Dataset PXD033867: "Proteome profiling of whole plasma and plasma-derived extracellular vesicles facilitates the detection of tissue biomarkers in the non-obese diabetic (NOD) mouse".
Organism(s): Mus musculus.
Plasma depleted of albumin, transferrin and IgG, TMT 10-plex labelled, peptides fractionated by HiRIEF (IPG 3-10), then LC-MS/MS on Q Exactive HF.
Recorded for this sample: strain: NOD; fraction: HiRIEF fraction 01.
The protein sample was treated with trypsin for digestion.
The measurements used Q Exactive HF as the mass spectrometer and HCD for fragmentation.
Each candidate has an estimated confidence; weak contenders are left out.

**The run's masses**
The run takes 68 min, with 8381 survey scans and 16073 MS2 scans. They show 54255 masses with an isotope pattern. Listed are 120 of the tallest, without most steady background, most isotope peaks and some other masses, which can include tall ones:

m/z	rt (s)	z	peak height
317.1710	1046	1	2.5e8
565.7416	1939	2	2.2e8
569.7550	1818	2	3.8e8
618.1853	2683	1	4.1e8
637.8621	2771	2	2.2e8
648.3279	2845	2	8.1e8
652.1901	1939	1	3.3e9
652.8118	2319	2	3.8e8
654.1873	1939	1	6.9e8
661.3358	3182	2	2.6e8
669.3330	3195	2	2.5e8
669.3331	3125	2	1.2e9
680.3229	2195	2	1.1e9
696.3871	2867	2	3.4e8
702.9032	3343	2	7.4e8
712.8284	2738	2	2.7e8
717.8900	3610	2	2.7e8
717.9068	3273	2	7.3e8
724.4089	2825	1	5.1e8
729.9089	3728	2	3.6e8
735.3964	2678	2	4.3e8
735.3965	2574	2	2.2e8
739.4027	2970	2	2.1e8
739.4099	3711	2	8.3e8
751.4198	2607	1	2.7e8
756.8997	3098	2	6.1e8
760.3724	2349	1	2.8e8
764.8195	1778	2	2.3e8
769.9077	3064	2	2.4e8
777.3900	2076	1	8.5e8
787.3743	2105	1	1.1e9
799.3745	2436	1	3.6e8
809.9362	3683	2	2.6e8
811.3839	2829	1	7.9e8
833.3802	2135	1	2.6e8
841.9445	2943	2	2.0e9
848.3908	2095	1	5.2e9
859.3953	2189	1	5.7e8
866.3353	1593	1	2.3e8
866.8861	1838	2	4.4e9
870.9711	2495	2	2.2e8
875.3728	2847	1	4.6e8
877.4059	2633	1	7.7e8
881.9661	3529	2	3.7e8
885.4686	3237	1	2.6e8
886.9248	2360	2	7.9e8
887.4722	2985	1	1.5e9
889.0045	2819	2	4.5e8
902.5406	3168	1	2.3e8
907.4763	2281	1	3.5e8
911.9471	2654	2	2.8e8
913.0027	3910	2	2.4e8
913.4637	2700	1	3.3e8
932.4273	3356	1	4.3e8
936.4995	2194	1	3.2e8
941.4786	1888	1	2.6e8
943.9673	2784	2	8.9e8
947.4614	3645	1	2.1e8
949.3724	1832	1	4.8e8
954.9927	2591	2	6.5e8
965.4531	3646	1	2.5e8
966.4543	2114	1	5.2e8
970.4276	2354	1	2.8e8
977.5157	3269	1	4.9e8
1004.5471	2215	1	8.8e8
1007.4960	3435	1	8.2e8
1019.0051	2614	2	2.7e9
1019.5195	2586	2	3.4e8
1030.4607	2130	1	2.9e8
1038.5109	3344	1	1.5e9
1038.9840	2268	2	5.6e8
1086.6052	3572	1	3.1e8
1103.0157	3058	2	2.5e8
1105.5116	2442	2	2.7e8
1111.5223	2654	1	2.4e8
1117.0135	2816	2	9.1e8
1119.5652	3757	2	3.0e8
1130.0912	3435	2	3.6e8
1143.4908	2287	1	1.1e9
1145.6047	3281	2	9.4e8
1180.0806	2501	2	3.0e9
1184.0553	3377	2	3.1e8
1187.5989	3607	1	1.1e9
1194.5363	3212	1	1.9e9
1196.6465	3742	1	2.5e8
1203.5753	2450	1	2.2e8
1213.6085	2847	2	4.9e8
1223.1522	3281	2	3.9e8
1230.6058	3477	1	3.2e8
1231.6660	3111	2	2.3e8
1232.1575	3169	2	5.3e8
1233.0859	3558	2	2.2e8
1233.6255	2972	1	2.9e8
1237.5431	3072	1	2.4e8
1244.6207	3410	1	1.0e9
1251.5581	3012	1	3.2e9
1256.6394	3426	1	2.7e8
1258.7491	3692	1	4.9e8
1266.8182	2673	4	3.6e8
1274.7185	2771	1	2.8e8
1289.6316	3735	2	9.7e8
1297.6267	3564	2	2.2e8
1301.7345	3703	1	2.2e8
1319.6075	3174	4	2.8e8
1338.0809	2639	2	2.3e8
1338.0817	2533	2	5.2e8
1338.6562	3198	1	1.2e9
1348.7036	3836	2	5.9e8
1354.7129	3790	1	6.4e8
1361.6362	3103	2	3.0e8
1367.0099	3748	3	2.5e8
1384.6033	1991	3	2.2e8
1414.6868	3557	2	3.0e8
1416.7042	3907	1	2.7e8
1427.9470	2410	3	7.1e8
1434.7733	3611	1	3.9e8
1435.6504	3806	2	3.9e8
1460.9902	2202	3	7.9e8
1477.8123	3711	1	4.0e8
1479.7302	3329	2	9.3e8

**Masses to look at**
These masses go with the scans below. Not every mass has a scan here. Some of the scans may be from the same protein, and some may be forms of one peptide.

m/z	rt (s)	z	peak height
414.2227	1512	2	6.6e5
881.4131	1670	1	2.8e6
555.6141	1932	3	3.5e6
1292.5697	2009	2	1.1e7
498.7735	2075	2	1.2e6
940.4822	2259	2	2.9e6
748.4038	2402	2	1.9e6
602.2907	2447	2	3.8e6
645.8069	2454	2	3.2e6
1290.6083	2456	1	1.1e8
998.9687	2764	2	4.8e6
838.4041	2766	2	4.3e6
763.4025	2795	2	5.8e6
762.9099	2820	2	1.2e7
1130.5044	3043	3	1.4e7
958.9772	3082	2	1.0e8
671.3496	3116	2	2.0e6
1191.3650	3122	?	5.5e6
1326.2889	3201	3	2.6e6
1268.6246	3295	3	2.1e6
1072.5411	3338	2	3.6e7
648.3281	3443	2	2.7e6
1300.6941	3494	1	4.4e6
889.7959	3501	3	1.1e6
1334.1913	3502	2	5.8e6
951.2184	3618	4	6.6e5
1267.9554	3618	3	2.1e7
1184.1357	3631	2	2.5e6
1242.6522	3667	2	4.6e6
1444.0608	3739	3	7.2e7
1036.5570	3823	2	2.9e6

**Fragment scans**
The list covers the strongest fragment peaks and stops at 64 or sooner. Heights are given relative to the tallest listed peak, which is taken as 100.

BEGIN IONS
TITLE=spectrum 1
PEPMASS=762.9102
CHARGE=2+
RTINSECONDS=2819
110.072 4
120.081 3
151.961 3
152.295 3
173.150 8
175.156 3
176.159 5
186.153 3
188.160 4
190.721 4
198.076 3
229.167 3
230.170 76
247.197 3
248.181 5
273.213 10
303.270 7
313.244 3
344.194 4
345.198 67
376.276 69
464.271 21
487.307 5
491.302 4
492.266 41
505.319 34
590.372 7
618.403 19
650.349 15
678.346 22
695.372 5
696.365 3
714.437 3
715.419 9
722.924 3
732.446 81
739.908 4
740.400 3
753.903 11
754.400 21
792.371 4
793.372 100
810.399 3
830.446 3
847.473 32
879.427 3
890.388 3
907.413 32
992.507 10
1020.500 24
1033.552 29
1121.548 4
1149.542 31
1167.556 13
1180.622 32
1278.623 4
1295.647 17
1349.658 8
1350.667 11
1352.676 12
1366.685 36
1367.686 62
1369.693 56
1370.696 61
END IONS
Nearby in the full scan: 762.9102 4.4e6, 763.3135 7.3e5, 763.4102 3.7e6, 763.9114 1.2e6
Fragment ions: y1 +K(tmt) (376.276), y2 +E (505.319), y3 +L (618.403), y4 +N (732.446), y5 +D (847.473), y6 +W (1033.552), y7 +F (1180.622), b1 +(tmt)-D (345.198), b2 +F (492.266), b3 +W (678.346), b4 +D (793.372), b5 +N (907.413), b6 +L (1020.500), b7 +E (1149.542), y2-H2O (487.307), y4-H2O (714.437), y4-NH3 (715.419), y5-NH3 (830.446), b5-NH3 (890.388), a2 (464.271), a3 (650.349), a6 (992.507), a7 (1121.548), prec-H2O^2+ (753.903), prec-NH3^2+ (754.400), immonium F (120.081), intact tag (230.170)
Possible peptides:
#1 (tmt)-DFWDNLEK(tmt) 99%
Source protein: Apolipoprotein A-I (Apoa1, Q00623)

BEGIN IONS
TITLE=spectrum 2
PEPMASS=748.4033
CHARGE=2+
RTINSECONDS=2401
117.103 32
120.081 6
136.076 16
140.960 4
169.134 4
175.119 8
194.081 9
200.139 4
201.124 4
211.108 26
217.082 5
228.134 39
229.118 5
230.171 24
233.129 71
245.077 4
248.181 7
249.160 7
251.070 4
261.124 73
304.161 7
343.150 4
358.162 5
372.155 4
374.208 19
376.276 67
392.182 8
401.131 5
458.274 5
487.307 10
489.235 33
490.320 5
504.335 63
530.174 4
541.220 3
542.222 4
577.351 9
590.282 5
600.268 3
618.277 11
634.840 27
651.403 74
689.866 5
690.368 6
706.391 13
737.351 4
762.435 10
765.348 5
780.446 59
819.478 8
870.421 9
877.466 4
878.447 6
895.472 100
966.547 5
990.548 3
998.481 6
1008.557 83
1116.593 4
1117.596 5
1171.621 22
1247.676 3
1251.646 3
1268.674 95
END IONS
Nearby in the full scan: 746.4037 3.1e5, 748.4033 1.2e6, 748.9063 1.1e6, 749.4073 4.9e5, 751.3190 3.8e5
Fragment ions: y1 +K(tmt) (376.276), y2 +Q (504.335), y3 +F (651.403), y4 +E (780.446), y5 +D (895.472), y6 +L (1008.557), y7 +Y (1171.621), y8 +P (1268.674), y8^2+ (634.840), b2 +VQ (228.134), y2-NH3 (487.307), y4-H2O (762.435), y5-H2O (877.466), y5-NH3 (878.447), y6-H2O (990.548), y8-NH3 (1251.646), y9-H2O^2+ (689.866), b2-NH3 (211.108), a2 (200.139), int LD-CO (201.124), int DE-CO (217.082), int LD (229.118), int PY-CO (233.129), int DE (245.077), int PY (261.124), int LDE (358.162), int PYL (374.208), int YLD (392.182), int PYLD (489.235), int PYLDE (618.277), int PYLDEF (765.348), immonium F (120.081), immonium Y (136.076), intact tag (230.171), y9-H2O^2+ isotope (690.368)
Possible peptides:
#1 VQPYLDEFQK(tmt) 99%
Source protein: Apolipoprotein A-I (Apoa1, Q00623)

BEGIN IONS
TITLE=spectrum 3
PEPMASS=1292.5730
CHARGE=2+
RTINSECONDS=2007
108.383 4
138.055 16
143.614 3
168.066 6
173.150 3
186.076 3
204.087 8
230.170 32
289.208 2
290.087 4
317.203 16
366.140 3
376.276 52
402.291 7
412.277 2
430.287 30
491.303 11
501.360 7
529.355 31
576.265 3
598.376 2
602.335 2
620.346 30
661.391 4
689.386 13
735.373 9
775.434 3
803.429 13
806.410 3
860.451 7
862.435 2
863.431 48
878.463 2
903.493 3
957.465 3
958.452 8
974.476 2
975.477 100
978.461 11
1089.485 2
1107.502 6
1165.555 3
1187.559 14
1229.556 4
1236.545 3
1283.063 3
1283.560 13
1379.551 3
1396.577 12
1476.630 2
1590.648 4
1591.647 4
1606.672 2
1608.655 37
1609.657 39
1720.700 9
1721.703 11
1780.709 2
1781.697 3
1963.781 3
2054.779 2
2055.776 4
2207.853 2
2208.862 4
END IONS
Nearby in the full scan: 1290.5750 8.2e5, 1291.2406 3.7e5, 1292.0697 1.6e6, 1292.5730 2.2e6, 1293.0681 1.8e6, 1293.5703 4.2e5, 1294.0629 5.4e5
Fragment ions: y1 +K(tmt) (376.276), y2 +D (491.303), y3 +E (620.346), y4 +D (735.373), y5 +A (806.410), y6 +G (863.431), y7 +D (978.461), y8 +E (1107.502), y9 +E (1236.545), y10 +C(cam) (1396.577), y12 +PD (1608.655), y14 +GD (1780.709), y16 +C(cam)N (2054.779), b1 +(tmt)-S (317.203), b2 +L (430.287), b3 +V (529.355), b4 +C(cam) (689.386), b5 +N (803.429), b6 +G (860.451), b7 +D (975.477), b9 +PD (1187.559), b11 +C(cam)E (1476.630), b13 +ED (1720.700), b16 +GAD (1963.781), b18 +ED (2207.853), y3-H2O (602.335), y8-H2O (1089.485), y10-NH3 (1379.551), y12-H2O (1590.648), b2-H2O (412.277), b7-H2O (957.465), b7-NH3 (958.452), a1 (289.208), a2 (402.291), a3 (501.360), a4 (661.391), a5 (775.434), prec-H2O^2+ (1283.063), prec-NH3^2+ (1283.560), intact tag (230.170), y12-H2O isotope (1591.647), y12 isotope (1609.657), b13 isotope (1721.703), y14 isotope (1781.697), y16 isotope (2055.776), b18 isotope (2208.862)
Possible peptides:
#1 (tmt)-SLVC(cam)NGDPDC(cam)EEDGADEDK(tmt) via the M+1 peak 99%
Source protein: Complement component C7 (C7, D3YXF5)

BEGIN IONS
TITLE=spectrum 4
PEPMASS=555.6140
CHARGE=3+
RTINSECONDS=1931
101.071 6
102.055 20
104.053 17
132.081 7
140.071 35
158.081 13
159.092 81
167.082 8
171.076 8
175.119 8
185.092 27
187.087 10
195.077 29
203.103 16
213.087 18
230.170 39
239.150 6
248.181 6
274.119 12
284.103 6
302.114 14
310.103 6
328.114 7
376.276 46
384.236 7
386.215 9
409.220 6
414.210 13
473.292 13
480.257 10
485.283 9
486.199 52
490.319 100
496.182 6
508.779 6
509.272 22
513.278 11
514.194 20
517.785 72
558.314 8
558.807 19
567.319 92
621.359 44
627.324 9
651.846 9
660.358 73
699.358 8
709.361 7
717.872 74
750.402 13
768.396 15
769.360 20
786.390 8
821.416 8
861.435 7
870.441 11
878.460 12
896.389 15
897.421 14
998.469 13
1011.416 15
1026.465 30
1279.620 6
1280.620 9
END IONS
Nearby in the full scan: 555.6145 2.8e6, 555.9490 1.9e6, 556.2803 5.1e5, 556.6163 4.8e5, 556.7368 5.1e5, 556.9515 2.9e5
Fragment ions: y1 +K(tmt) (376.276), y2 +N (490.319), y3 +M (621.359), y4 +E (750.402), y5 +Q (878.460), y6^2+ +R (517.785), y7^2+ +V (567.319), y8^2+ +W (660.358), y9^2+ +D (717.872), y10^2+ +T (768.396), y2-NH3 (473.292), y5-NH3 (861.435), y6-H2O^2+ (508.779), y6-NH3^2+ (509.272), y7-H2O^2+ (558.314), y7-NH3^2+ (558.807), y8-NH3^2+ (651.846), y9-NH3^2+ (709.361), b2-H2O (213.087), b3-H2O (328.114), b4-H2O (514.194), b6-H2O (769.360), b7-H2O (897.421), b8-H2O (1026.465), a1 (102.055), a2 (203.103), int DW-CO (274.119), int DW (302.114), int VRQ (384.236), int RQE (414.210), int VRQE (513.278), immonium Q (101.071), immonium M (104.053), immonium W (159.092), intact tag (230.170)
Possible peptides:
#1 ETDWVRQEMNK(tmt) 99%
Source protein: Apolipoprotein A-I (Apoa1, Q00623)

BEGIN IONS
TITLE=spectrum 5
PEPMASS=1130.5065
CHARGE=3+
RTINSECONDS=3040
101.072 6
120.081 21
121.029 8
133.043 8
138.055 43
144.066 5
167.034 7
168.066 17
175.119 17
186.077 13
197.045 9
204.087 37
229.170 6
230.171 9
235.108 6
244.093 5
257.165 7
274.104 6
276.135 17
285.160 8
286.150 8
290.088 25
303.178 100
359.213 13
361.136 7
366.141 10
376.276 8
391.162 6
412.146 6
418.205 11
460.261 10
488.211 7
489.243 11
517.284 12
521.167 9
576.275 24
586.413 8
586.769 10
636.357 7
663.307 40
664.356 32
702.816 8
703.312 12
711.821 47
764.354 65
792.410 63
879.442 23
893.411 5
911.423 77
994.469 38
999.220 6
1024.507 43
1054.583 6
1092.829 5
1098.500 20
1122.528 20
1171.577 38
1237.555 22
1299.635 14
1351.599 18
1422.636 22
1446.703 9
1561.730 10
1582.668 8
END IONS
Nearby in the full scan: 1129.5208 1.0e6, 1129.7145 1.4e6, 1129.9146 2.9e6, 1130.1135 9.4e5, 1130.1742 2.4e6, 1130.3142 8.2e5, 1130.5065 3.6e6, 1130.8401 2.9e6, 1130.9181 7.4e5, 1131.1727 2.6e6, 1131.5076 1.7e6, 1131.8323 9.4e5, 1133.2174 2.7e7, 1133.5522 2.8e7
Fragment ions: y1 +R (175.119), y2 +Q (303.178), y3 +D (418.205), y4 +A (489.243), y5 +S (576.275), y6 +S (663.307), y7 +T (764.354), y8 +F (911.423), y9 +L (1024.507), y10 +F (1171.577), y11 +Q (1299.635), y12 +F (1446.703), y13 +D (1561.730), b1 +(tmt)-E (359.213), b2 +T (460.261), b3 +G (517.284), b4 +F (664.356), b5 +Q (792.410), b6 +S (879.442), b7 +D (994.469), b8 +Q (1122.528), b9 +D (1237.555), b10 +N (1351.599), b11 +A (1422.636), b12 +C(cam) (1582.668), y2-NH3 (286.150), y8-H2O (893.411), a4 (636.357), int DQ (244.093), int SAD (274.104), int FQ (276.135), int SSAD (361.136), int DFQ (391.162), immonium Q (101.072), immonium F (120.081), immonium C(cam) (133.043), intact tag (230.171)
Possible peptides:
#1 (tmt)-ETGFQSDQDNAC(cam)SSADFQFLFTSSADQR via the M+1 peak 99%
Source protein: Complement component C7 (C7, D3YXF5)

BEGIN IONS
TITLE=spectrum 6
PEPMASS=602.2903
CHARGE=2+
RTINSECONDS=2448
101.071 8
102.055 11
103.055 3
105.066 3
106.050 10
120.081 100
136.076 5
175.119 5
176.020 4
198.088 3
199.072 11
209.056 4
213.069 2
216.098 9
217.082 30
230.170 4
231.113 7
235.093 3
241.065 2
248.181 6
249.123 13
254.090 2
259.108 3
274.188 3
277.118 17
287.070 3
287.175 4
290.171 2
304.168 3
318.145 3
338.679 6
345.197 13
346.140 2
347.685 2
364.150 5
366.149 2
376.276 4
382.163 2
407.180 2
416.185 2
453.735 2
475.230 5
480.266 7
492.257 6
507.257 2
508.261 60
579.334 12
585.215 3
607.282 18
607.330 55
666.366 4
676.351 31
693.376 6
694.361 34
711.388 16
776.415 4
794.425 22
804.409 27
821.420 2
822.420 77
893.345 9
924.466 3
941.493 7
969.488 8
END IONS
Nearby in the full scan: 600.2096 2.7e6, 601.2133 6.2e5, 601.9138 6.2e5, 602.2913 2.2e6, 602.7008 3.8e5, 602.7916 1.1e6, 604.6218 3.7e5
Fragment ions: y1 +S (106.050), y2 +E (235.093), y3 +F (382.163), b1 +(tmt)-D (345.197), b2 +Y (508.261), b3 +V (607.330), b4 +S (694.361), b5 +Q (822.420), b6 +F (969.488), y2-H2O (217.082), y3-H2O (364.150), b4-H2O (676.351), b5-H2O (804.409), a2 (480.266), a3 (579.334), a4 (666.366), a5 (794.425), a6 (941.493), int SQ-H2O (198.088), int SQ (216.098), int FE-CO (249.123), int FE-H2O (259.108), int FE (277.118), immonium Q (101.071), immonium E (102.055), immonium F (120.081), immonium Y (136.076), intact tag (230.170)
Possible peptides:
#1 (tmt)-DYVSQFES 99%
Source protein: Apolipoprotein A-I (Apoa1, Q00623)

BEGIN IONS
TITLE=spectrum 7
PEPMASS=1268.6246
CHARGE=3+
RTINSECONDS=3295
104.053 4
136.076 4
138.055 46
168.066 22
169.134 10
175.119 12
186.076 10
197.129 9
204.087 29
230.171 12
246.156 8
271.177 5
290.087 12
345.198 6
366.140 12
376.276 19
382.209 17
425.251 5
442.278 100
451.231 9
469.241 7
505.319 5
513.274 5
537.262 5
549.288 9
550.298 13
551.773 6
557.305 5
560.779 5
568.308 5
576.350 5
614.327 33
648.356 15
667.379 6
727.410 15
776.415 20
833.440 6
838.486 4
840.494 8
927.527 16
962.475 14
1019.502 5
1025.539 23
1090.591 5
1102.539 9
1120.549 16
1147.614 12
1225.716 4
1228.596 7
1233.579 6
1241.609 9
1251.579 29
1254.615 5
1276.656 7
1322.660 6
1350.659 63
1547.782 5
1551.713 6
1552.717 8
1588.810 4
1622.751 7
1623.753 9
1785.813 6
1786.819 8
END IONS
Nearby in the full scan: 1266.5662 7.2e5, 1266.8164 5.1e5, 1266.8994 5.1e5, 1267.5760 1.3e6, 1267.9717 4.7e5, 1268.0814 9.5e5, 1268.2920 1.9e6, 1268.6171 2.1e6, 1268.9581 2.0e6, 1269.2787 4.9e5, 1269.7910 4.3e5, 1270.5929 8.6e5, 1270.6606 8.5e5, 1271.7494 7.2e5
Fragment ions: y1 +R (175.119), y2 +A (246.156), y4 +PV (442.278), y5 +D (557.305), y6 +G (614.327), y7 +I (727.410), y8 +L (840.494), y9 +S (927.527), y10 +Y (1090.591), y11 +G (1147.614), y12 +E (1276.656), y14 +C(cam)D (1551.713), y15 +A (1622.751), y16 +Y (1785.813), b1 +(tmt)-D (345.198), b3 +GF (549.288), b4 +V (648.356), b5 +Q (776.415), b6 +G (833.440), b7 +E (962.475), b8 +G (1019.502), b9 +T (1120.549), b10 +M (1251.579), b11 +V (1350.659), y4-NH3 (425.251), b9-H2O (1102.539), b10-H2O (1233.579), a11 (1322.660), int VP-CO (169.134), int VP (197.129), int PVGQ (382.209), int PVGQS (469.241), int PVGQSV (568.308), immonium M (104.053), immonium Y (136.076), intact tag (230.171), y14 isotope (1552.717), y15 isotope (1623.753), y16 isotope (1786.819)
Possible peptides:
#1 (tmt)-DGFVQGEGTMVPVGQSVVYAC(cam)DEGYSLIGDPVAR via the M+2 peak 98%
Source protein: Complement component C7 (C7, D3YXF5)

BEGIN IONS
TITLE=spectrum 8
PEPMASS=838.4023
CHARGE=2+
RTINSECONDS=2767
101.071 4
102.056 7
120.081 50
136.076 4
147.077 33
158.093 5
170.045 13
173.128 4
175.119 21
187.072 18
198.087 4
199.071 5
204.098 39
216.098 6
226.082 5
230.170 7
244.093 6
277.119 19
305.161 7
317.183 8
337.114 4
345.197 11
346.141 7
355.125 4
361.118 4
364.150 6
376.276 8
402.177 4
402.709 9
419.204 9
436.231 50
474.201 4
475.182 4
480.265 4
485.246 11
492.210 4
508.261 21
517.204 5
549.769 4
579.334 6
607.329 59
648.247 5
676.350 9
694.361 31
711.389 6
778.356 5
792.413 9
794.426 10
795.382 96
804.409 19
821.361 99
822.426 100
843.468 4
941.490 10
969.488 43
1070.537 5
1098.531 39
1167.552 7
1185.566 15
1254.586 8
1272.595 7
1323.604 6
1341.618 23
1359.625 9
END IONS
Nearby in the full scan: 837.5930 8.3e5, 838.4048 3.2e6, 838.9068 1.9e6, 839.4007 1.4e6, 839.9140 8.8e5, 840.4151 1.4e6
Relative to scan 6, this peptide measures about 472.22 Da heavier. Shared peaks include that scan's b1, b2, b3, b4, b5 and b6.
Fragment ions: y1 +Q (147.077), y2 +G (204.098), y3 +L (317.183), b1 +(tmt)-D (345.197), b2 +Y (508.261), b3 +V (607.329), b4 +S (694.361), b5 +Q (822.426), b6 +F (969.488), b7 +E (1098.531), b8 +S (1185.566), b9 +S (1272.595), b10 +S (1359.625), y2-NH3 (187.072), b4-H2O (676.350), b5-H2O (804.409), b8-H2O (1167.552), b9-H2O (1254.586), b10-H2O (1341.618), a2 (480.265), a3 (579.334), a5 (794.426), a6 (941.490), a7 (1070.537), int SQ-H2O (198.087), int SQ (216.098), int FE (277.119), int FES-H2O (346.141), int FES (364.150), int SQFE (492.210), immonium Q (101.071), immonium E (102.056), immonium F (120.081), immonium Y (136.076), intact tag (230.170)
Possible peptides:
#1 (tmt)-DYVSQFESSSLGQ 99%
Source protein: Apolipoprotein A-I (Apoa1, Q00623)

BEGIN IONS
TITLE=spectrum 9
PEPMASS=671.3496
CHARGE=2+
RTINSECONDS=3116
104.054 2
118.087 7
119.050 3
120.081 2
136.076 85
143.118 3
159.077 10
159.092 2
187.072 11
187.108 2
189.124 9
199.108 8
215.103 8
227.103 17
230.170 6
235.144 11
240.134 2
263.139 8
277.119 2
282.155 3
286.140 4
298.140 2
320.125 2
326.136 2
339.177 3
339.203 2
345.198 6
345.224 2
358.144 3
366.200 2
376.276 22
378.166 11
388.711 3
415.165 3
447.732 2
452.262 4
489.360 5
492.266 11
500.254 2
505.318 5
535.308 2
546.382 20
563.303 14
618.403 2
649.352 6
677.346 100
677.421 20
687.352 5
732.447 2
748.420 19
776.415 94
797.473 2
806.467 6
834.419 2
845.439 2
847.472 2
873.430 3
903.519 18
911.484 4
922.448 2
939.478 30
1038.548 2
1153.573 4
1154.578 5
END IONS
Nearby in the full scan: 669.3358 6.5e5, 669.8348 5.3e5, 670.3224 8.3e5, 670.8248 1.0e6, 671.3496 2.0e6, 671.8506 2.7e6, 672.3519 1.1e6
Fragment ions: y1 +V (118.087), y2 +A (189.124), b1 +(tmt)-D (345.198), b2 +F (492.266), b3 +A (563.303), b4 +N (677.346), b5 +V (776.415), b6 +Y (939.478), b7 +V (1038.548), b8 +D (1153.573), y3-H2O (286.140), b6-NH3 (922.448), a3 (535.308), a4 (649.352), a5 (748.420), a6 (911.484), int DA-CO (159.077), int DA (187.072), int VD-CO (187.108), int VD (215.103), int VY-CO (235.144), int VY (263.139), int YVD (378.166), immonium F (120.081), immonium Y (136.076), intact tag (230.170), b8 isotope (1154.578)
Possible peptides:
#1 (tmt)-DFANVYVDAV 99%
Source protein: Apolipoprotein A-I (Apoa1, Q00623)

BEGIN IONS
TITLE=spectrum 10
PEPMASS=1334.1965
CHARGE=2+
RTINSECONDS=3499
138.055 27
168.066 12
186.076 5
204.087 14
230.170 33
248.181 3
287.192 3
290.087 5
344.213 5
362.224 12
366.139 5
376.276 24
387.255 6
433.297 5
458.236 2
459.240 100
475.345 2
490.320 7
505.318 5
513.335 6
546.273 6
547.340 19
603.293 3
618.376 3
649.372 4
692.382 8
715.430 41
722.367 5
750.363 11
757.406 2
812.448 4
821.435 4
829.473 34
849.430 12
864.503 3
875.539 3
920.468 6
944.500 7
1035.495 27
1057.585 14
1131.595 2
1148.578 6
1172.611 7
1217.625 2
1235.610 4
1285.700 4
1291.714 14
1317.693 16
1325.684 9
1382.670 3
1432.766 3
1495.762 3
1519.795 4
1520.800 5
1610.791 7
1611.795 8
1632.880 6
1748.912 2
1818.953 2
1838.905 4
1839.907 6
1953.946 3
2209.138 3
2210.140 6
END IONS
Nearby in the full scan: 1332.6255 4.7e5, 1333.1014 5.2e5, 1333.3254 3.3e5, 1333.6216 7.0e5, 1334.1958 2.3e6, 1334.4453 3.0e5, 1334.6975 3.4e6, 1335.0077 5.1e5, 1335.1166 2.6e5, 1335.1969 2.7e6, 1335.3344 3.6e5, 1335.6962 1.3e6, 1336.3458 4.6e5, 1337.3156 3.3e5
Fragment ions: y1 +K(tmt) (376.276), y2 +N (490.320), y3 +G (547.340), y4 +A (618.376), y5 +P (715.430), y6 +N (829.473), y7 +D (944.500), y8 +L (1057.585), y9 +D (1172.611), y10 +L (1285.700), y11 +F (1432.766), y12 +S (1519.795), y13 +L (1632.880), y15 +AD (1818.953), y19 (2209.138), b1 +(tmt)-G (287.192), b2 +G (344.213), b3 +D (459.240), b4 +S (546.273), b5 +G (603.293), b6 +F (750.363), b7 +V (849.430), b8 +A (920.468), b9 +D (1035.495), b10 +L (1148.578), b11 +S (1235.610), b12 +F (1382.670), b13 +L (1495.762), b14 +D (1610.791), b16 +LD (1838.905), y6-NH3 (812.448), a6 (722.367), a7 (821.435), prec-NH3^2+ (1325.684), intact tag (230.170), y12 isotope (1520.800), b14 isotope (1611.795), b16 isotope (1839.907), y19 isotope (2210.140)
Possible peptides:
#1 (tmt)-GGDSGFVADLSFLDLDNPAGNK(tmt) 90%
Source protein: Complement component C7 (C7, D3YXF5)

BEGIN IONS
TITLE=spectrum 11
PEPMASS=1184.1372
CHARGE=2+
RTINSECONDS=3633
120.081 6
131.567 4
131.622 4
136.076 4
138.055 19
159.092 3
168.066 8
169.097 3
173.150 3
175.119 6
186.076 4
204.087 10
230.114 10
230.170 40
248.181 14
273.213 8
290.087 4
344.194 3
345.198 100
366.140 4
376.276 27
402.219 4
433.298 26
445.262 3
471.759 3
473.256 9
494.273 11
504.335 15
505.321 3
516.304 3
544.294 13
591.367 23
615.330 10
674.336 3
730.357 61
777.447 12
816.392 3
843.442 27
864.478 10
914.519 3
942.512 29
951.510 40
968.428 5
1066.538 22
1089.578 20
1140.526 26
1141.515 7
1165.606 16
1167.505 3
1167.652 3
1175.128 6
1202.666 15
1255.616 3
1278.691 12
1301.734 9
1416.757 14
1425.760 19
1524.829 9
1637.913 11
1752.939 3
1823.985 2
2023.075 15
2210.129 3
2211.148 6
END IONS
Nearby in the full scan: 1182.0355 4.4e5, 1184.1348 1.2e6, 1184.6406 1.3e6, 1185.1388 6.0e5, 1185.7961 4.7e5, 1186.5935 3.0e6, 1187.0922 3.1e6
Fragment ions: y1 +K(tmt) (376.276), y2 +G (433.298), y3 +A (504.335), y4 +S (591.367), y5 +W (777.447), y6 +S (864.478), y7 +S (951.510), y8 +D (1066.538), y9 +V (1165.606), y10 +L (1278.691), y11 +F (1425.760), y12 +V (1524.829), y13 +I (1637.913), y14 +D (1752.939), y15 +A (1823.985), y18 +GAA (2023.075), b1 +(tmt)-N(deam) (345.198), b2 +G (402.219), b3 +A (473.256), b4 +A (544.294), b5 +A (615.330), b6 +D (730.357), b7 +I (843.442), b8 +V (942.512), b9 +F (1089.578), b10 +L (1202.666), b11 +V (1301.734), b12 +D (1416.757), a3 (445.262), a8 (914.519), prec-H2O^2+ (1175.128), immonium F (120.081), immonium W (159.092), intact tag (230.170)
Possible peptides:
#1 (tmt)-N(deam)GAAADIVFLVDSSWSAGK(tmt) 99%
Source protein: Collagen alpha-3(VI) chain (Col6a3, E9PWQ3)

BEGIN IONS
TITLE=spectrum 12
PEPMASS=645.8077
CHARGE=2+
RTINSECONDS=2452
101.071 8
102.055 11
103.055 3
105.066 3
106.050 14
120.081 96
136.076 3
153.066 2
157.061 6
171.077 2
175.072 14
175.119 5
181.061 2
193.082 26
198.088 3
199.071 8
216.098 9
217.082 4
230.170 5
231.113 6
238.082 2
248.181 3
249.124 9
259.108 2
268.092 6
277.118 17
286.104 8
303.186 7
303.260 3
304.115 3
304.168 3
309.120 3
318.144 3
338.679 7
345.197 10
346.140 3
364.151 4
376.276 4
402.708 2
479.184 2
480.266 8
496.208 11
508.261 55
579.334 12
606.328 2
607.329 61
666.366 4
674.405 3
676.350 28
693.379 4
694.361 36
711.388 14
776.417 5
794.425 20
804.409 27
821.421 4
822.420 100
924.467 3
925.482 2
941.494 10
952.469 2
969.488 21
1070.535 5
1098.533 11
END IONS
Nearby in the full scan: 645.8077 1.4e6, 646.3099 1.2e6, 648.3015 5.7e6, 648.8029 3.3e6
Against scan 6, this peptide measures about 87.03 Da heavier. Recurring here: that scan's b1, b2, b3, b4, b5, b6 and y1.
Fragment ions: y1 +S (106.050), y2 +S (193.082), b1 +(tmt)-D (345.197), b2 +Y (508.261), b3 +V (607.329), b4 +S (694.361), b5 +Q (822.420), b6 +F (969.488), b7 +E (1098.533), y2-H2O (175.072), y3-H2O (304.115), b4-H2O (676.350), b5-H2O (804.409), b6-NH3 (952.469), a2 (480.266), a3 (579.334), a4 (666.366), a5 (794.425), a6 (941.494), a7 (1070.535), int SQ-H2O (198.088), int ES-H2O (199.071), int SQ (216.098), int ES (217.082), int FE-CO (249.124), int FE-H2O (259.108), int FE (277.118), int FES-H2O (346.140), int FES (364.151), immonium Q (101.071), immonium E (102.055), immonium F (120.081), immonium Y (136.076), intact tag (230.170)
Possible peptides:
#1 (tmt)-DYVSQFESS 99%
Source protein: Apolipoprotein A-I (Apoa1, Q00623)

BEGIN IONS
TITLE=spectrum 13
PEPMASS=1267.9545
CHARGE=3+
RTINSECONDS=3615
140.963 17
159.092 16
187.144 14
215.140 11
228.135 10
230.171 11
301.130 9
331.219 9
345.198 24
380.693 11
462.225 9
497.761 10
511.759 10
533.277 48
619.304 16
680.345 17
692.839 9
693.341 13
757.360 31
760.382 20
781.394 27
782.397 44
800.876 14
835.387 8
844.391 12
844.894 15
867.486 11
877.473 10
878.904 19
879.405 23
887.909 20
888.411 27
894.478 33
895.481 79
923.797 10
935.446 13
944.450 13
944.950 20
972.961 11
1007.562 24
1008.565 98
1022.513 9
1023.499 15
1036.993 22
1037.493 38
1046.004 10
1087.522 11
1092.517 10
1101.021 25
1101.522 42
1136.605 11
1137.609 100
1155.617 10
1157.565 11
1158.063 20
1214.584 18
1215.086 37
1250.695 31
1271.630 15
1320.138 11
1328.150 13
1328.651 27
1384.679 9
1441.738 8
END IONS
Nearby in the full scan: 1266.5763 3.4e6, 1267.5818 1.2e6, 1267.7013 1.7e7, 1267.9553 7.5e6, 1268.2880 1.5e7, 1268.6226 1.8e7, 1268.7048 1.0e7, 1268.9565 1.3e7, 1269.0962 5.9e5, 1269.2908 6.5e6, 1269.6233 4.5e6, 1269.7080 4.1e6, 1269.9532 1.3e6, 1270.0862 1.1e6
Fragment ions: b1 +(tmt)-D (345.198), b5 (760.382), b5^2+ (380.693), b6^2+ +Y (462.225), b7 +V (1022.513), b7^2+ (511.759), b9^2+ +SQ (619.304), b10 +F (1384.679), b10^2+ (692.839), b11^2+ +E (757.360), b12^2+ +S (800.876), b13^2+ +S (844.391), b14^2+ +S (887.909), b15^2+ +L (944.450), b16^2+ +G (972.961), b17^2+ +Q (1036.993), b18^2+ +Q (1101.021), b19^2+ +L (1157.565), b20^2+ +N (1214.584), b22^2+ +LN (1328.150), b8-NH3 (1092.517), b13-H2O^2+ (835.387), b14-H2O^2+ (878.904), b15-H2O^2+ (935.446), immonium W (159.092), intact tag (230.171), b10^2+ isotope (693.341), b13^2+ isotope (844.894), b14-H2O^2+ isotope (879.405), b14^2+ isotope (888.411), b15^2+ isotope (944.950), b17^2+ isotope (1037.493), b18^2+ isotope (1101.522), b19^2+ isotope (1158.063), b20^2+ isotope (1215.086), b22^2+ isotope (1328.651)
Possible peptides:
#1 (tmt)-DSGRDYVSQFESSSLGQQLNLNLLENWDTLGS 99%
Source protein: Apolipoprotein A-I (Apoa1, Q00623)

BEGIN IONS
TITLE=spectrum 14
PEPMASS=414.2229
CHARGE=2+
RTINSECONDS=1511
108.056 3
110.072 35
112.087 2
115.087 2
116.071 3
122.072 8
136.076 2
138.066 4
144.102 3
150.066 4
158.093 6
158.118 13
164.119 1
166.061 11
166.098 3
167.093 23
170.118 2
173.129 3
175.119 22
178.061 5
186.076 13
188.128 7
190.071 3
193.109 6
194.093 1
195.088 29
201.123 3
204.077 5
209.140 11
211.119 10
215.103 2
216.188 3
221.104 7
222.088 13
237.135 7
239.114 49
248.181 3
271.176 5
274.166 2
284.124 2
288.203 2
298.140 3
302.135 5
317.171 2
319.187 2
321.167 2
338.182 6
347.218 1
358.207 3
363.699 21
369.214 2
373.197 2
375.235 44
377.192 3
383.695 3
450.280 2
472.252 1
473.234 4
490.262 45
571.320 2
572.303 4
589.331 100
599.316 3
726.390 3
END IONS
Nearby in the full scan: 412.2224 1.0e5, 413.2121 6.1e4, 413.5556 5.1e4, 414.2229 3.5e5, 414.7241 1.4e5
Fragment ions: y1 +R (175.119), y2 +L (288.203), y3 +S (375.235), y4 +D (490.262), y5 +V (589.331), y6 +H (726.390), y6^2+ (363.699), b2 +TH (239.114), b3 +V (338.182), y1-NH3 (158.093), y2-NH3 (271.176), y3-NH3 (358.207), y4-H2O (472.252), y4-NH3 (473.234), y5-H2O (571.320), y5-NH3 (572.303), b2-H2O (221.104), a2 (211.119), int SL-CO (173.129), int SL (201.123), int HV-CO (209.140), int VD (215.103), int HV (237.135), int VDS-H2O (284.124), int VDS (302.135), immonium H (110.072), immonium R-NH3 (112.087)
Possible peptides:
#1 THVDSLR 99%
Source protein: Apolipoprotein A-I (Apoa1, Q00623)

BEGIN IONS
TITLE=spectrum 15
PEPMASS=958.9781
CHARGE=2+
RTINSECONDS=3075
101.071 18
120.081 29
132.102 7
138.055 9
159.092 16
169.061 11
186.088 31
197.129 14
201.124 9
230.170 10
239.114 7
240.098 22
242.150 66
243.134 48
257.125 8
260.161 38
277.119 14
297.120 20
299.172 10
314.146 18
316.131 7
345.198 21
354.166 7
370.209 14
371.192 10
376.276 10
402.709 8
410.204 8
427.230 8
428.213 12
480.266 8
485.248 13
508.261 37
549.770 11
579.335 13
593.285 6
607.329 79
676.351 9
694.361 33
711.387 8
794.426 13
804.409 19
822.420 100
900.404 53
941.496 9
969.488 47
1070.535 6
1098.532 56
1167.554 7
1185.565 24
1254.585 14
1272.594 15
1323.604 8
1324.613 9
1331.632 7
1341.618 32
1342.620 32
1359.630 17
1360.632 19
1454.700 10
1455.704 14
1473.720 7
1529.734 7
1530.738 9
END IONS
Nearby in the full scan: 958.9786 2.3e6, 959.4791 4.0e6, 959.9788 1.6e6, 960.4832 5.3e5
Against scan 8, the neutral mass is about 241.15 Da heavier. Shared peaks include that scan's b3, b4, b5, b6, b7, b8, b9 and b10.
Fragment ions: y1 +L (132.102), y2 +Q (260.161), b1 +(tmt)-D (345.198), b2 +Y (508.261), b3 +V (607.329), b4 +S (694.361), b5 +Q (822.420), b6 +F (969.488), b7 +E (1098.532), b8 +S (1185.565), b9 +S (1272.594), b10 +S (1359.630), b12 +LG (1529.734), y2-H2O (242.150), y2-NH3 (243.134), y3-H2O (370.209), y3-NH3 (371.192), y4-H2O (427.230), y4-NH3 (428.213), b4-H2O (676.351), b5-H2O (804.409), b8-H2O (1167.554), b9-H2O (1254.585), b10-H2O (1341.618), b11-H2O (1454.700), a2 (480.266), a3 (579.335), a5 (794.426), a6 (941.496), a7 (1070.535), a10 (1331.632), int GQ (186.088), int SL (201.124), int QQ (257.125), int FE (277.119), int LGQ (299.172), int GQQ (314.146), immonium Q (101.071), immonium F (120.081), intact tag (230.170), b10-H2O isotope (1342.620), b10 isotope (1360.632), b11-H2O isotope (1455.704), b12 isotope (1530.738)
Possible peptides:
#1 (tmt)-DYVSQFESSSLGQQL 99%
Source protein: Apolipoprotein A-I (Apoa1, Q00623)

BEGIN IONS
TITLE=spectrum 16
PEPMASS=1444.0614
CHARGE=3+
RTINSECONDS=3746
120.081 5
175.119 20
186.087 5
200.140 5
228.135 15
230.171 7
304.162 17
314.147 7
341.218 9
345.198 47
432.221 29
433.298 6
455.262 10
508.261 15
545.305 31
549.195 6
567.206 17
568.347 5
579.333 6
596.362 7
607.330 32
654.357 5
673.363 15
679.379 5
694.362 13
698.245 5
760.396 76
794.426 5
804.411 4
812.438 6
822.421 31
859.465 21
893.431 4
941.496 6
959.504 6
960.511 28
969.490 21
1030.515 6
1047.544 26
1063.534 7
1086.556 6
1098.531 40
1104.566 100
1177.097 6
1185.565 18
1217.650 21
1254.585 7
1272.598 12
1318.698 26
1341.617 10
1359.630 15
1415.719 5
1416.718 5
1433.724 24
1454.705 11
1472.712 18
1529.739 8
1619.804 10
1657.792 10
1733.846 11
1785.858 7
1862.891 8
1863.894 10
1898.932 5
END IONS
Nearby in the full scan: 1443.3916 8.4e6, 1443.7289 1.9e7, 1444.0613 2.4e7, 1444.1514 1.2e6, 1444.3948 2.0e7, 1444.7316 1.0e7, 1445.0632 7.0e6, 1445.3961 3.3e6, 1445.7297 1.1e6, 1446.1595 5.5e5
Fragment ions: y1 +R (175.119), y2 +E (304.162), y3 +Q (432.221), y4 +L (545.305), y5 +Q (673.363), y6 +S (760.396), y7 +V (859.465), y8 +T (960.511), y9 +S (1047.544), y10 +G (1104.566), y11 +L (1217.650), y12 +T (1318.698), y13 +D (1433.724), y14 +W (1619.804), y15 +N (1733.846), y16 +E (1862.891), b1 +(tmt)-D (345.198), b2 +Y (508.261), b3 +V (607.330), b4 +S (694.362), b5 +Q (822.421), b6 +F (969.490), b7 +E (1098.531), b8 +S (1185.565), b9 +S (1272.598), b10 +S (1359.630), b11 +L (1472.712), b12 +G (1529.739), b13 +Q (1657.792), b14 +Q (1785.858), b15 +L (1898.932), y9-NH3 (1030.515), y10-H2O (1086.556), y13-H2O (1415.719), b5-H2O (804.411), b9-H2O (1254.585), b10-H2O (1341.617), b11-H2O (1454.705), a3 (579.333), a5 (794.426), a6 (941.496), int GQ (186.087), int LN-CO (200.140), int LN (228.135), int GQQ (314.147), int LNL (341.218), int LNLN (455.262), immonium F (120.081), intact tag (230.171), y13-H2O isotope (1416.718), y16 isotope (1863.894)
Possible peptides:
#1 (tmt)-DYVSQFESSSLGQQLNLNLLENWDTLGSTVSQLQER via the M+2 peak 98%
Source protein: Apolipoprotein A-I (Apoa1, Q00623)

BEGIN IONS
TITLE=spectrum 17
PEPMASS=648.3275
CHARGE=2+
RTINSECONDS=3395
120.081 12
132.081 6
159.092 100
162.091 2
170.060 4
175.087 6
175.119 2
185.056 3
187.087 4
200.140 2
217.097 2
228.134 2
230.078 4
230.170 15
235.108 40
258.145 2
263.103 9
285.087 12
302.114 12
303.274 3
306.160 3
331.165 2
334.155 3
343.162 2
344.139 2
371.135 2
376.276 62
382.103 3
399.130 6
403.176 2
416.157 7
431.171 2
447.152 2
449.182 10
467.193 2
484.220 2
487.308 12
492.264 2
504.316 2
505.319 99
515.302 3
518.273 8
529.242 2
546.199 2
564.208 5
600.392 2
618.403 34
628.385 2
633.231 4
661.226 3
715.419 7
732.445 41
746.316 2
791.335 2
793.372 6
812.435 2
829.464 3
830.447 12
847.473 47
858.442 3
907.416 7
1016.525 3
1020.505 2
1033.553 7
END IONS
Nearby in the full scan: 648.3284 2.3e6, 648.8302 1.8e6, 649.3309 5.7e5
Against scan 1, this peptide measures about 229.17 Da lighter. Recurring here: that scan's y1, y2, y3, y4, y5 and y6. Shifted by that mass: scan 1's b2 to 263.103, b3 to 449.182, b4 to 564.208, b6 to 791.335.
Fragment ions: y1 +K(tmt) (376.276), y2 +E (505.319), y3 +L (618.403), y4 +N (732.445), y5 +D (847.473), y6 +W (1033.553), b2 +DF (263.103), b3 +W (449.182), b4 +D (564.208), b6 +NL (791.335), y2-H2O (487.308), y3-H2O (600.392), y4-NH3 (715.419), y5-H2O (829.464), y5-NH3 (830.447), y6-NH3 (1016.525), b3-H2O (431.171), b4-H2O (546.199), b5-NH3 (661.226), a2 (235.108), int NL-CO (200.140), int NL (228.134), int DN (230.078), int WD (302.114), int FW-CO (306.160), int FW (334.155), int DNL (343.162), int WDN (416.157), int WDNL (529.242), immonium F (120.081), immonium W (159.092), intact tag (230.170)
Possible peptides:
#1 DFWDNLEK(tmt) 99%
Source protein: Apolipoprotein A-I (Apoa1, Q00623)

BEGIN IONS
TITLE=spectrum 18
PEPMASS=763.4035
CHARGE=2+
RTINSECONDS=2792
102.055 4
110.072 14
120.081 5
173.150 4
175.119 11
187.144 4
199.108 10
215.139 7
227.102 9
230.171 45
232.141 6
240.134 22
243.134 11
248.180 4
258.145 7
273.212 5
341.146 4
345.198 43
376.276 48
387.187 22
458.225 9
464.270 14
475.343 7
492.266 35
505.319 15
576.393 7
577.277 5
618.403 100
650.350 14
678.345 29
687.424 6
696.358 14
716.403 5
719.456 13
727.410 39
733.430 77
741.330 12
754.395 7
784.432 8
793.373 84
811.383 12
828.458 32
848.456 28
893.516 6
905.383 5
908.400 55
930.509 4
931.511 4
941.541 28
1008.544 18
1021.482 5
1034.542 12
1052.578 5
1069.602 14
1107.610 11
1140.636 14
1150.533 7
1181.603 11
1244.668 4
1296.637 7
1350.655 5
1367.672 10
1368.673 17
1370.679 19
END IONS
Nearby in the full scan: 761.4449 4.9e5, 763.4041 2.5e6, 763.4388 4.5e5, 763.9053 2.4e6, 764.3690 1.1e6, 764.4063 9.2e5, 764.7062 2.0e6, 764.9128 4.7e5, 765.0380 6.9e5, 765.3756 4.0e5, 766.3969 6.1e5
Relative to scan 1, the neutral mass is about 0.99 Da heavier. The peaks in common include that scan's b1, b2, b3, b4, y1, y2 and y3. Shifted by that mass: scan 1's b5 to 908.400, b6 to 1021.482, b7 to 1150.533, y4 to 733.430, y5 to 848.456.
Fragment ions: y1 +K(tmt) (376.276), y2 +E (505.319), y3 +L (618.403), y4 +N(deam) (733.430), y5 +D (848.456), y6 +W (1034.542), y7 +F (1181.603), b1 +(tmt)-D (345.198), b2 +F (492.266), b3 +W (678.345), b4 +D (793.373), b5 +N(deam) (908.400), b6 +L (1021.482), b7 +E (1150.533), y4-NH3 (716.403), a2 (464.270), a3 (650.350), prec-H2O^2+ (754.395), int LE-CO (215.139), int LE (243.134), immonium E (102.055), immonium F (120.081), intact tag (230.171)
Possible peptides:
#1 (tmt)-DFWDN(deam)LEK(tmt) 99%
Source protein: Apolipoprotein A-I (Apoa1, Q00623)

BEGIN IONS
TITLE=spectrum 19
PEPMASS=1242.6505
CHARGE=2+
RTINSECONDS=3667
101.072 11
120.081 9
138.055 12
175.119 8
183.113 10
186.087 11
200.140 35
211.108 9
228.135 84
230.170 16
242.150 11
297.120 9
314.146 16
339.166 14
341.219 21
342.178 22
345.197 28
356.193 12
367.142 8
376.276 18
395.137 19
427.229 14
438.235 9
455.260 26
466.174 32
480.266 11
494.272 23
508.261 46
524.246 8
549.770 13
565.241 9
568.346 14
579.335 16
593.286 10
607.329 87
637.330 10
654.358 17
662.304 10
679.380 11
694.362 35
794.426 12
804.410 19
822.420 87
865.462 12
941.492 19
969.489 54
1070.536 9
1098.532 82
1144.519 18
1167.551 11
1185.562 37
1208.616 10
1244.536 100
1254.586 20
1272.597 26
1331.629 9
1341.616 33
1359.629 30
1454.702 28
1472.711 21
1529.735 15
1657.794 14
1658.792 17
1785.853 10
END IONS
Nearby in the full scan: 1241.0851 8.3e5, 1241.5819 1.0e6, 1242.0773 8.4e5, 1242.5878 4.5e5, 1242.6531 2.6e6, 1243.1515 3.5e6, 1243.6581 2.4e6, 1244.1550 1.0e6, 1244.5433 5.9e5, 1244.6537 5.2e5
Against scan 15, the neutral mass is about 567.34 Da heavier. Shared peaks include scan 15's b4, b5, b6, b7, b8, b9, b10 and b12.
Fragment ions: b1 +(tmt)-D (345.197), b2 +Y (508.261), b3 +V (607.329), b4 +S (694.362), b5 +Q (822.420), b6 +F (969.489), b7 +E (1098.532), b8 +S (1185.562), b9 +S (1272.597), b10 +S (1359.629), b11 +L (1472.711), b12 +G (1529.735), b13 +Q (1657.794), b14 +Q (1785.853), y3-H2O (341.219), b5-H2O (804.410), b8-H2O (1167.551), b9-H2O (1254.586), b10-H2O (1341.616), b11-H2O (1454.702), a2 (480.266), a3 (579.335), a5 (794.426), a6 (941.492), a7 (1070.536), a10 (1331.629), int GQ (186.087), int LN-CO (200.140), int LN (228.135), int QL (242.150), int GQQ (314.146), int NLN (342.178), int QLN (356.193), int LGQQ (427.229), int LNLN (455.260), immonium Q (101.072), immonium F (120.081), intact tag (230.170), b13 isotope (1658.792)
Possible peptides:
#1 (tmt)-DYVSQFESSSLGQQLNLNLL 99%
Source protein: Apolipoprotein A-I (Apoa1, Q00623)

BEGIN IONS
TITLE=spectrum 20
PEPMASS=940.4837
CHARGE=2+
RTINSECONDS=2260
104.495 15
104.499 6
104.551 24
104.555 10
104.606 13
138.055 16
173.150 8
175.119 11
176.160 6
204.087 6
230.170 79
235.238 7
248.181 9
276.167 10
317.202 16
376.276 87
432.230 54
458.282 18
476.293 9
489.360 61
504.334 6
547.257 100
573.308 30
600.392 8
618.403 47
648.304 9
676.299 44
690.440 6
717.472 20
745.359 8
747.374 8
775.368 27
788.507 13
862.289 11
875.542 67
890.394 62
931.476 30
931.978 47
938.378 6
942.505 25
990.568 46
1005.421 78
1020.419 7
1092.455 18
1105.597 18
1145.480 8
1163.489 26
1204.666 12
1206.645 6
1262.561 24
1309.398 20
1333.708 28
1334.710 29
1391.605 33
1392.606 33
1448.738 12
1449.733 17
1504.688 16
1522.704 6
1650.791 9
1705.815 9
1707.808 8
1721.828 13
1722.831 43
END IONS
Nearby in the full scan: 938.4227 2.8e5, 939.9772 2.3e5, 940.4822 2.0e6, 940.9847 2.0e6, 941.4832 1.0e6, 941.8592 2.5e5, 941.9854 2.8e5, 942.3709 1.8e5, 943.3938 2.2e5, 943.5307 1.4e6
Fragment ions: y1 +K(tmt) (376.276), y2 +L (489.360), y3 +E (618.403), y4 +V (717.472), y5 +A (788.507), y6 +S (875.542), y7 +D (990.568), y8 +D (1105.597), y9 +V (1204.666), y10 +E (1333.708), y11 +D (1448.738), b1 +(tmt)-S (317.202), b2 +D (432.230), b3 +D (547.257), b4 +E (676.299), b5 +V (775.368), b6 +D (890.394), b7 +D (1005.421), b8 +S (1092.455), b9 +A (1163.489), b10 +V (1262.561), b11 +E (1391.605), b12 +L (1504.688), y3-H2O (600.392), b9-H2O (1145.480), a4 (648.304), a5 (747.374), prec-H2O^2+ (931.476), intact tag (230.170), prec-H2O^2+ isotope (931.978), y10 isotope (1334.710), b11 isotope (1392.606), y11 isotope (1449.733)
Possible peptides:
#1 (tmt)-SDDEVDDSAVELK(tmt) 99%
Source protein: Collagen alpha-3(VI) chain (Col6a3, E9PWQ3)

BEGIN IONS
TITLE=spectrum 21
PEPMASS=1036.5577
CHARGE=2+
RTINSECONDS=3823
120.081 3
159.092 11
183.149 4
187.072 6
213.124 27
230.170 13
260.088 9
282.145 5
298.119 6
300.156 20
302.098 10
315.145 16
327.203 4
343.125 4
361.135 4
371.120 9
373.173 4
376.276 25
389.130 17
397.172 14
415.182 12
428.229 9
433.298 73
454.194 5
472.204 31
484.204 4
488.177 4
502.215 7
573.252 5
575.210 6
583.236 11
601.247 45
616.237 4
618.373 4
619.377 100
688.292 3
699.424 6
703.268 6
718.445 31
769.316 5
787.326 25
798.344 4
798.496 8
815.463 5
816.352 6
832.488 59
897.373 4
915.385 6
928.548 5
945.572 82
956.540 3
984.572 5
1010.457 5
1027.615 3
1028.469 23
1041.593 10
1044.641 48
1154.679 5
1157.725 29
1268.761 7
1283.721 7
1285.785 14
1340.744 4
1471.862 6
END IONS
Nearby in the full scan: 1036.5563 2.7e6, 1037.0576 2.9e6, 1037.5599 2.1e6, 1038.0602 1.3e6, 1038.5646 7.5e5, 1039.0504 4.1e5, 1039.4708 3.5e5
Fragment ions: y1 +K(tmt) (376.276), y2 +G (433.298), y3 +W (619.377), y4 +V (718.445), y5 +N (832.488), y6 +L (945.572), y7 +V (1044.641), y8 +L (1157.725), y9 +Q (1285.785), y10 +W (1471.862), b2 +(ac)-GL (213.124), b3 +S (300.156), b4 +D (415.182), b5 +G (472.204), b6 +E (601.247), b7 +W (787.326), b8 +Q (915.385), b9 +L (1028.469), y5-NH3 (815.463), y6-NH3 (928.548), y7-NH3 (1027.615), y9-NH3 (1268.761), b3-H2O (282.145), b4-H2O (397.172), b5-H2O (454.194), b6-H2O (583.236), b7-H2O (769.316), b8-H2O (897.373), b9-H2O (1010.457), a6 (573.252), int GE (187.072), int SDG (260.088), int DGE (302.098), int WQ (315.145), int VLN (327.203), int LSDG (373.173), int SDGE (389.130), int WQL (428.229), int DGEW (488.177), immonium W (159.092), intact tag (230.170)
Possible peptides:
#1 (ac)-GLSDGEWQLVLNVWGK(tmt) 99%
Source protein: Myoglobin (Mb, P04247)

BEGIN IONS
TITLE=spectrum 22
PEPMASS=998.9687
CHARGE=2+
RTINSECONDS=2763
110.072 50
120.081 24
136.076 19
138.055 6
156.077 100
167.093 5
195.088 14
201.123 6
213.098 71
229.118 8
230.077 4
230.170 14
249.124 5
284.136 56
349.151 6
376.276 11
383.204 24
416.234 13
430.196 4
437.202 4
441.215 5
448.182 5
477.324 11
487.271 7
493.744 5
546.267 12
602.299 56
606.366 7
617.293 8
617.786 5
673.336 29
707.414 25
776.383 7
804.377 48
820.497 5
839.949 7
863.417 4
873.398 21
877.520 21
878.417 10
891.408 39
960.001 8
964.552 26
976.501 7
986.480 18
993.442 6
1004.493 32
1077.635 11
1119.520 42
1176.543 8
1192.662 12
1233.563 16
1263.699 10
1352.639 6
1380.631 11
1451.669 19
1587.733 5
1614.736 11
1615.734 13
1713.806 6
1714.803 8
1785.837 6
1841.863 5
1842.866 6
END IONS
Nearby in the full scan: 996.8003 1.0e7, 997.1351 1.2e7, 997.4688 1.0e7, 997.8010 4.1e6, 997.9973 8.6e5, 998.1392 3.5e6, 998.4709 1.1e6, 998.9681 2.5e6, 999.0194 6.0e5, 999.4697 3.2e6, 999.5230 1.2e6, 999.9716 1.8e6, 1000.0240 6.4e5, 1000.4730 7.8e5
Fragment ions: y1 +H (156.077), y2 +G (213.098), y3 +A (284.136), y4 +V (383.204), y5 +Y (546.267), y9 (878.417), y10 +D (993.442), b2 +(tmt)-GE (416.234), b3 +A (487.271), b4 +D (602.299), b5 +A (673.336), b6 +M (804.377), b7 +S (891.408), b8 +L (1004.493), b9 +D (1119.520), b10 +G (1176.543), b11 +G (1233.563), b12 +F (1380.631), b13 +A (1451.669), b14 +Y (1614.736), b15 +V (1713.806), b17 +AG (1841.863), y2-H2O (195.088), b7-H2O (873.398), b8-H2O (986.480), a6 (776.383), a7 (863.417), a8 (976.501), a12 (1352.639), int SL (201.123), int LD (229.118), int DGG (230.077), immonium H (110.072), immonium F (120.081), immonium Y (136.076), intact tag (230.170), b14 isotope (1615.734), b15 isotope (1714.803), b17 isotope (1842.866)
Possible peptides:
#1 (tmt)-GEADAMSLDGGFAYVAGH 99%
Source protein: Inhibitor of carbonic anhydrase (Inhca, Q9DBD0)

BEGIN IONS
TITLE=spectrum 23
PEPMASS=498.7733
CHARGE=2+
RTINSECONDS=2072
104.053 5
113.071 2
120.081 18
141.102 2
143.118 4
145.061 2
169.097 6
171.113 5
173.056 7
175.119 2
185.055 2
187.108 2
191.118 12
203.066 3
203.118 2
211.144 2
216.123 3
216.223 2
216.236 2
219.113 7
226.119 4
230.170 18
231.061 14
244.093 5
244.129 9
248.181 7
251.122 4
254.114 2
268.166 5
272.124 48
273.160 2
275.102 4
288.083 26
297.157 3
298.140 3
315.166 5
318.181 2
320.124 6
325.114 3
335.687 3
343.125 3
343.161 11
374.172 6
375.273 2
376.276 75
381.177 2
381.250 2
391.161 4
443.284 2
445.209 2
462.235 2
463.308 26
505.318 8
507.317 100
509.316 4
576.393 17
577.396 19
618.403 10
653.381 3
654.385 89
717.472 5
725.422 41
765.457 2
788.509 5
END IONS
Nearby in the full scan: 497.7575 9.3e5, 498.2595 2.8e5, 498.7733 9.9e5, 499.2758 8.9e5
Fragment ions: y1 +K(tmt) (376.276), y2 +M (507.317), y3 +F (654.385), y4 +A (725.422), b2 +GD (173.056), b3 +V (272.124), b4 +A (343.161), b3-H2O (254.114), a2 (145.061), a3 (244.129), a4 (315.166), int VA-CO (143.118), int VA (171.113), int AF-CO (191.118), int AF (219.113), int VAF (318.181), immonium M (104.053), immonium F (120.081), intact tag (230.170)
Possible peptides:
#1 GDVAFMK(tmt) 95%
Source protein: Inhibitor of carbonic anhydrase (Inhca, Q9DBD0)

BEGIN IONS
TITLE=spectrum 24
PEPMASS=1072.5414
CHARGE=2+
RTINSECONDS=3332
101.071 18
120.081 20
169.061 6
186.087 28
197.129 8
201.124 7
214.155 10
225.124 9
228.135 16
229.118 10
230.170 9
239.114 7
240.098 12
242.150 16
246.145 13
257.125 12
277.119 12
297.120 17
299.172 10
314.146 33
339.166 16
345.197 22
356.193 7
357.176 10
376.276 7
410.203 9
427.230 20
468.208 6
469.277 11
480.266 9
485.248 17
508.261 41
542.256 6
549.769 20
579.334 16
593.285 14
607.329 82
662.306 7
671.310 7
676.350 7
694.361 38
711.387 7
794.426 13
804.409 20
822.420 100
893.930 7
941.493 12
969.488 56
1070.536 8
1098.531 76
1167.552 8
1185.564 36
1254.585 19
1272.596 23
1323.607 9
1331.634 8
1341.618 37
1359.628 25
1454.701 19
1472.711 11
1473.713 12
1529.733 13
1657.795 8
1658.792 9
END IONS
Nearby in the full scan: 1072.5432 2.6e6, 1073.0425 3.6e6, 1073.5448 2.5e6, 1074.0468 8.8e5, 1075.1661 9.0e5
Compared with scan 15, the neutral mass is about 227.13 Da heavier. Recurring here: scan 15's b4, b5, b6, b7, b8, b9, b10 and b12.
Fragment ions: y2 +NL (246.145), b1 +(tmt)-D (345.197), b2 +Y (508.261), b3 +V (607.329), b4 +S (694.361), b5 +Q (822.420), b6 +F (969.488), b7 +E (1098.531), b8 +S (1185.564), b9 +S (1272.596), b10 +S (1359.628), b11 +L (1472.711), b12 +G (1529.733), b13 +Q (1657.795), y2-H2O (228.135), y2-NH3 (229.118), y4-H2O (469.277), b4-H2O (676.350), b5-H2O (804.409), b8-H2O (1167.552), b9-H2O (1254.585), b10-H2O (1341.618), b11-H2O (1454.701), a2 (480.266), a3 (579.334), a5 (794.426), a6 (941.493), a7 (1070.536), a10 (1331.634), int GQ (186.087), int SL (201.124), int QL-CO (214.155), int QL (242.150), int QQ (257.125), int FE (277.119), int LGQ (299.172), int GQQ (314.146), int QLN (356.193), int LGQQ (427.230), immonium Q (101.071), immonium F (120.081), intact tag (230.170), b11 isotope (1473.713), b13 isotope (1658.792)
Possible peptides:
#1 (tmt)-DYVSQFESSSLGQQLNL 98%
Source protein: Apolipoprotein A-I (Apoa1, Q00623)

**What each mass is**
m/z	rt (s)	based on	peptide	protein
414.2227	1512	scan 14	THVDSLR	Apoa1
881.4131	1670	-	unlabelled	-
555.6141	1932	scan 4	ETDWVRQEMNK(tmt)	Apoa1
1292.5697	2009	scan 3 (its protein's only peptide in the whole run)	(tmt)-SLVC(cam)NGDPDC(cam)EEDGADEDK(tmt) via the M+1 peak	C7 (rests on one peptide)
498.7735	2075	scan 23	GDVAFMK(tmt)	Inhca
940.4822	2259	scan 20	(tmt)-SDDEVDDSAVELK(tmt)	Col6a3
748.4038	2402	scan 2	VQPYLDEFQK(tmt)	Apoa1
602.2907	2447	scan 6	(tmt)-DYVSQFES	Apoa1
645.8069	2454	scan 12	(tmt)-DYVSQFESS	Apoa1
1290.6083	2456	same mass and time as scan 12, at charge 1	(tmt)-DYVSQFESS	Apoa1
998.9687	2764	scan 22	(tmt)-GEADAMSLDGGFAYVAGH	Inhca
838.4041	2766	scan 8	(tmt)-DYVSQFESSSLGQ	Apoa1
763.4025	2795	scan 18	(tmt)-DFWDN(deam)LEK(tmt)	Apoa1
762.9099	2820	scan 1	(tmt)-DFWDNLEK(tmt)	Apoa1
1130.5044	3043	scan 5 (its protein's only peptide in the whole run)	(tmt)-ETGFQSDQDNAC(cam)SSADFQFLFTSSADQR via the M+1 peak	C7 (rests on one peptide)
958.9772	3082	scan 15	(tmt)-DYVSQFESSSLGQQL	Apoa1
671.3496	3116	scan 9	(tmt)-DFANVYVDAV	Apoa1
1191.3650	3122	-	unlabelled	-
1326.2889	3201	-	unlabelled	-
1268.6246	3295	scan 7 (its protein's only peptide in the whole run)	(tmt)-DGFVQGEGTMVPVGQSVVYAC(cam)DEGYSLIGDPVAR via the M+2 peak	C7 (rests on one peptide)
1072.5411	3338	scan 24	(tmt)-DYVSQFESSSLGQQLNL	Apoa1
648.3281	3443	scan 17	DFWDNLEK(tmt)	Apoa1
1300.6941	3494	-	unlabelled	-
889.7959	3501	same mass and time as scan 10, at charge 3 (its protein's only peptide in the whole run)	(tmt)-GGDSGFVADLSFLDLDNPAGNK(tmt)	C7 (rests on one peptide)
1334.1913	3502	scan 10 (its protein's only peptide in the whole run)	(tmt)-GGDSGFVADLSFLDLDNPAGNK(tmt)	C7 (rests on one peptide)
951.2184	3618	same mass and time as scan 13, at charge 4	(tmt)-DSGRDYVSQFESSSLGQQLNLNLLENWDTLGS	Apoa1
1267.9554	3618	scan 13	(tmt)-DSGRDYVSQFESSSLGQQLNLNLLENWDTLGS	Apoa1
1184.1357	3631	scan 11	(tmt)-N(deam)GAAADIVFLVDSSWSAGK(tmt)	Col6a3
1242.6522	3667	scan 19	(tmt)-DYVSQFESSSLGQQLNLNLL	Apoa1
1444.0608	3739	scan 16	(tmt)-DYVSQFESSSLGQQLNLNLLENWDTLGSTVSQLQER via the M+2 peak	Apoa1
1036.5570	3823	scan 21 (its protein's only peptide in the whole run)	(ac)-GLSDGEWQLVLNVWGK(tmt)	Mb (rests on one peptide)

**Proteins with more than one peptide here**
- Scans 1, 2, 4, 6, 8, 9, 12, 13, 14, 15, 16, 17, 18, 19 and 24: 13 peptides of Apolipoprotein A-I (Apoa1, Q00623). These scans cover residues 36-45, 47-86, 93-111, 120-129 and 177-183 of its 264 residues.
- Scans 3, 5, 7 and 10: 4 peptides of Complement component C7 (C7, D3YXF5). These scans cover residues 100-118, 325-352, 379-400 and 579-612 of its 845 residues.
- Scans 11 and 20: 2 peptides of Collagen alpha-3(VI) chain (Col6a3, E9PWQ3). These scans cover residues 33-51 and 1345-1357 of its 3284 residues.
- Scans 22 and 23: 2 peptides of Inhibitor of carbonic anhydrase (Inhca, Q9DBD0). These scans cover residues 397-414 and 550-556 of its 700 residues.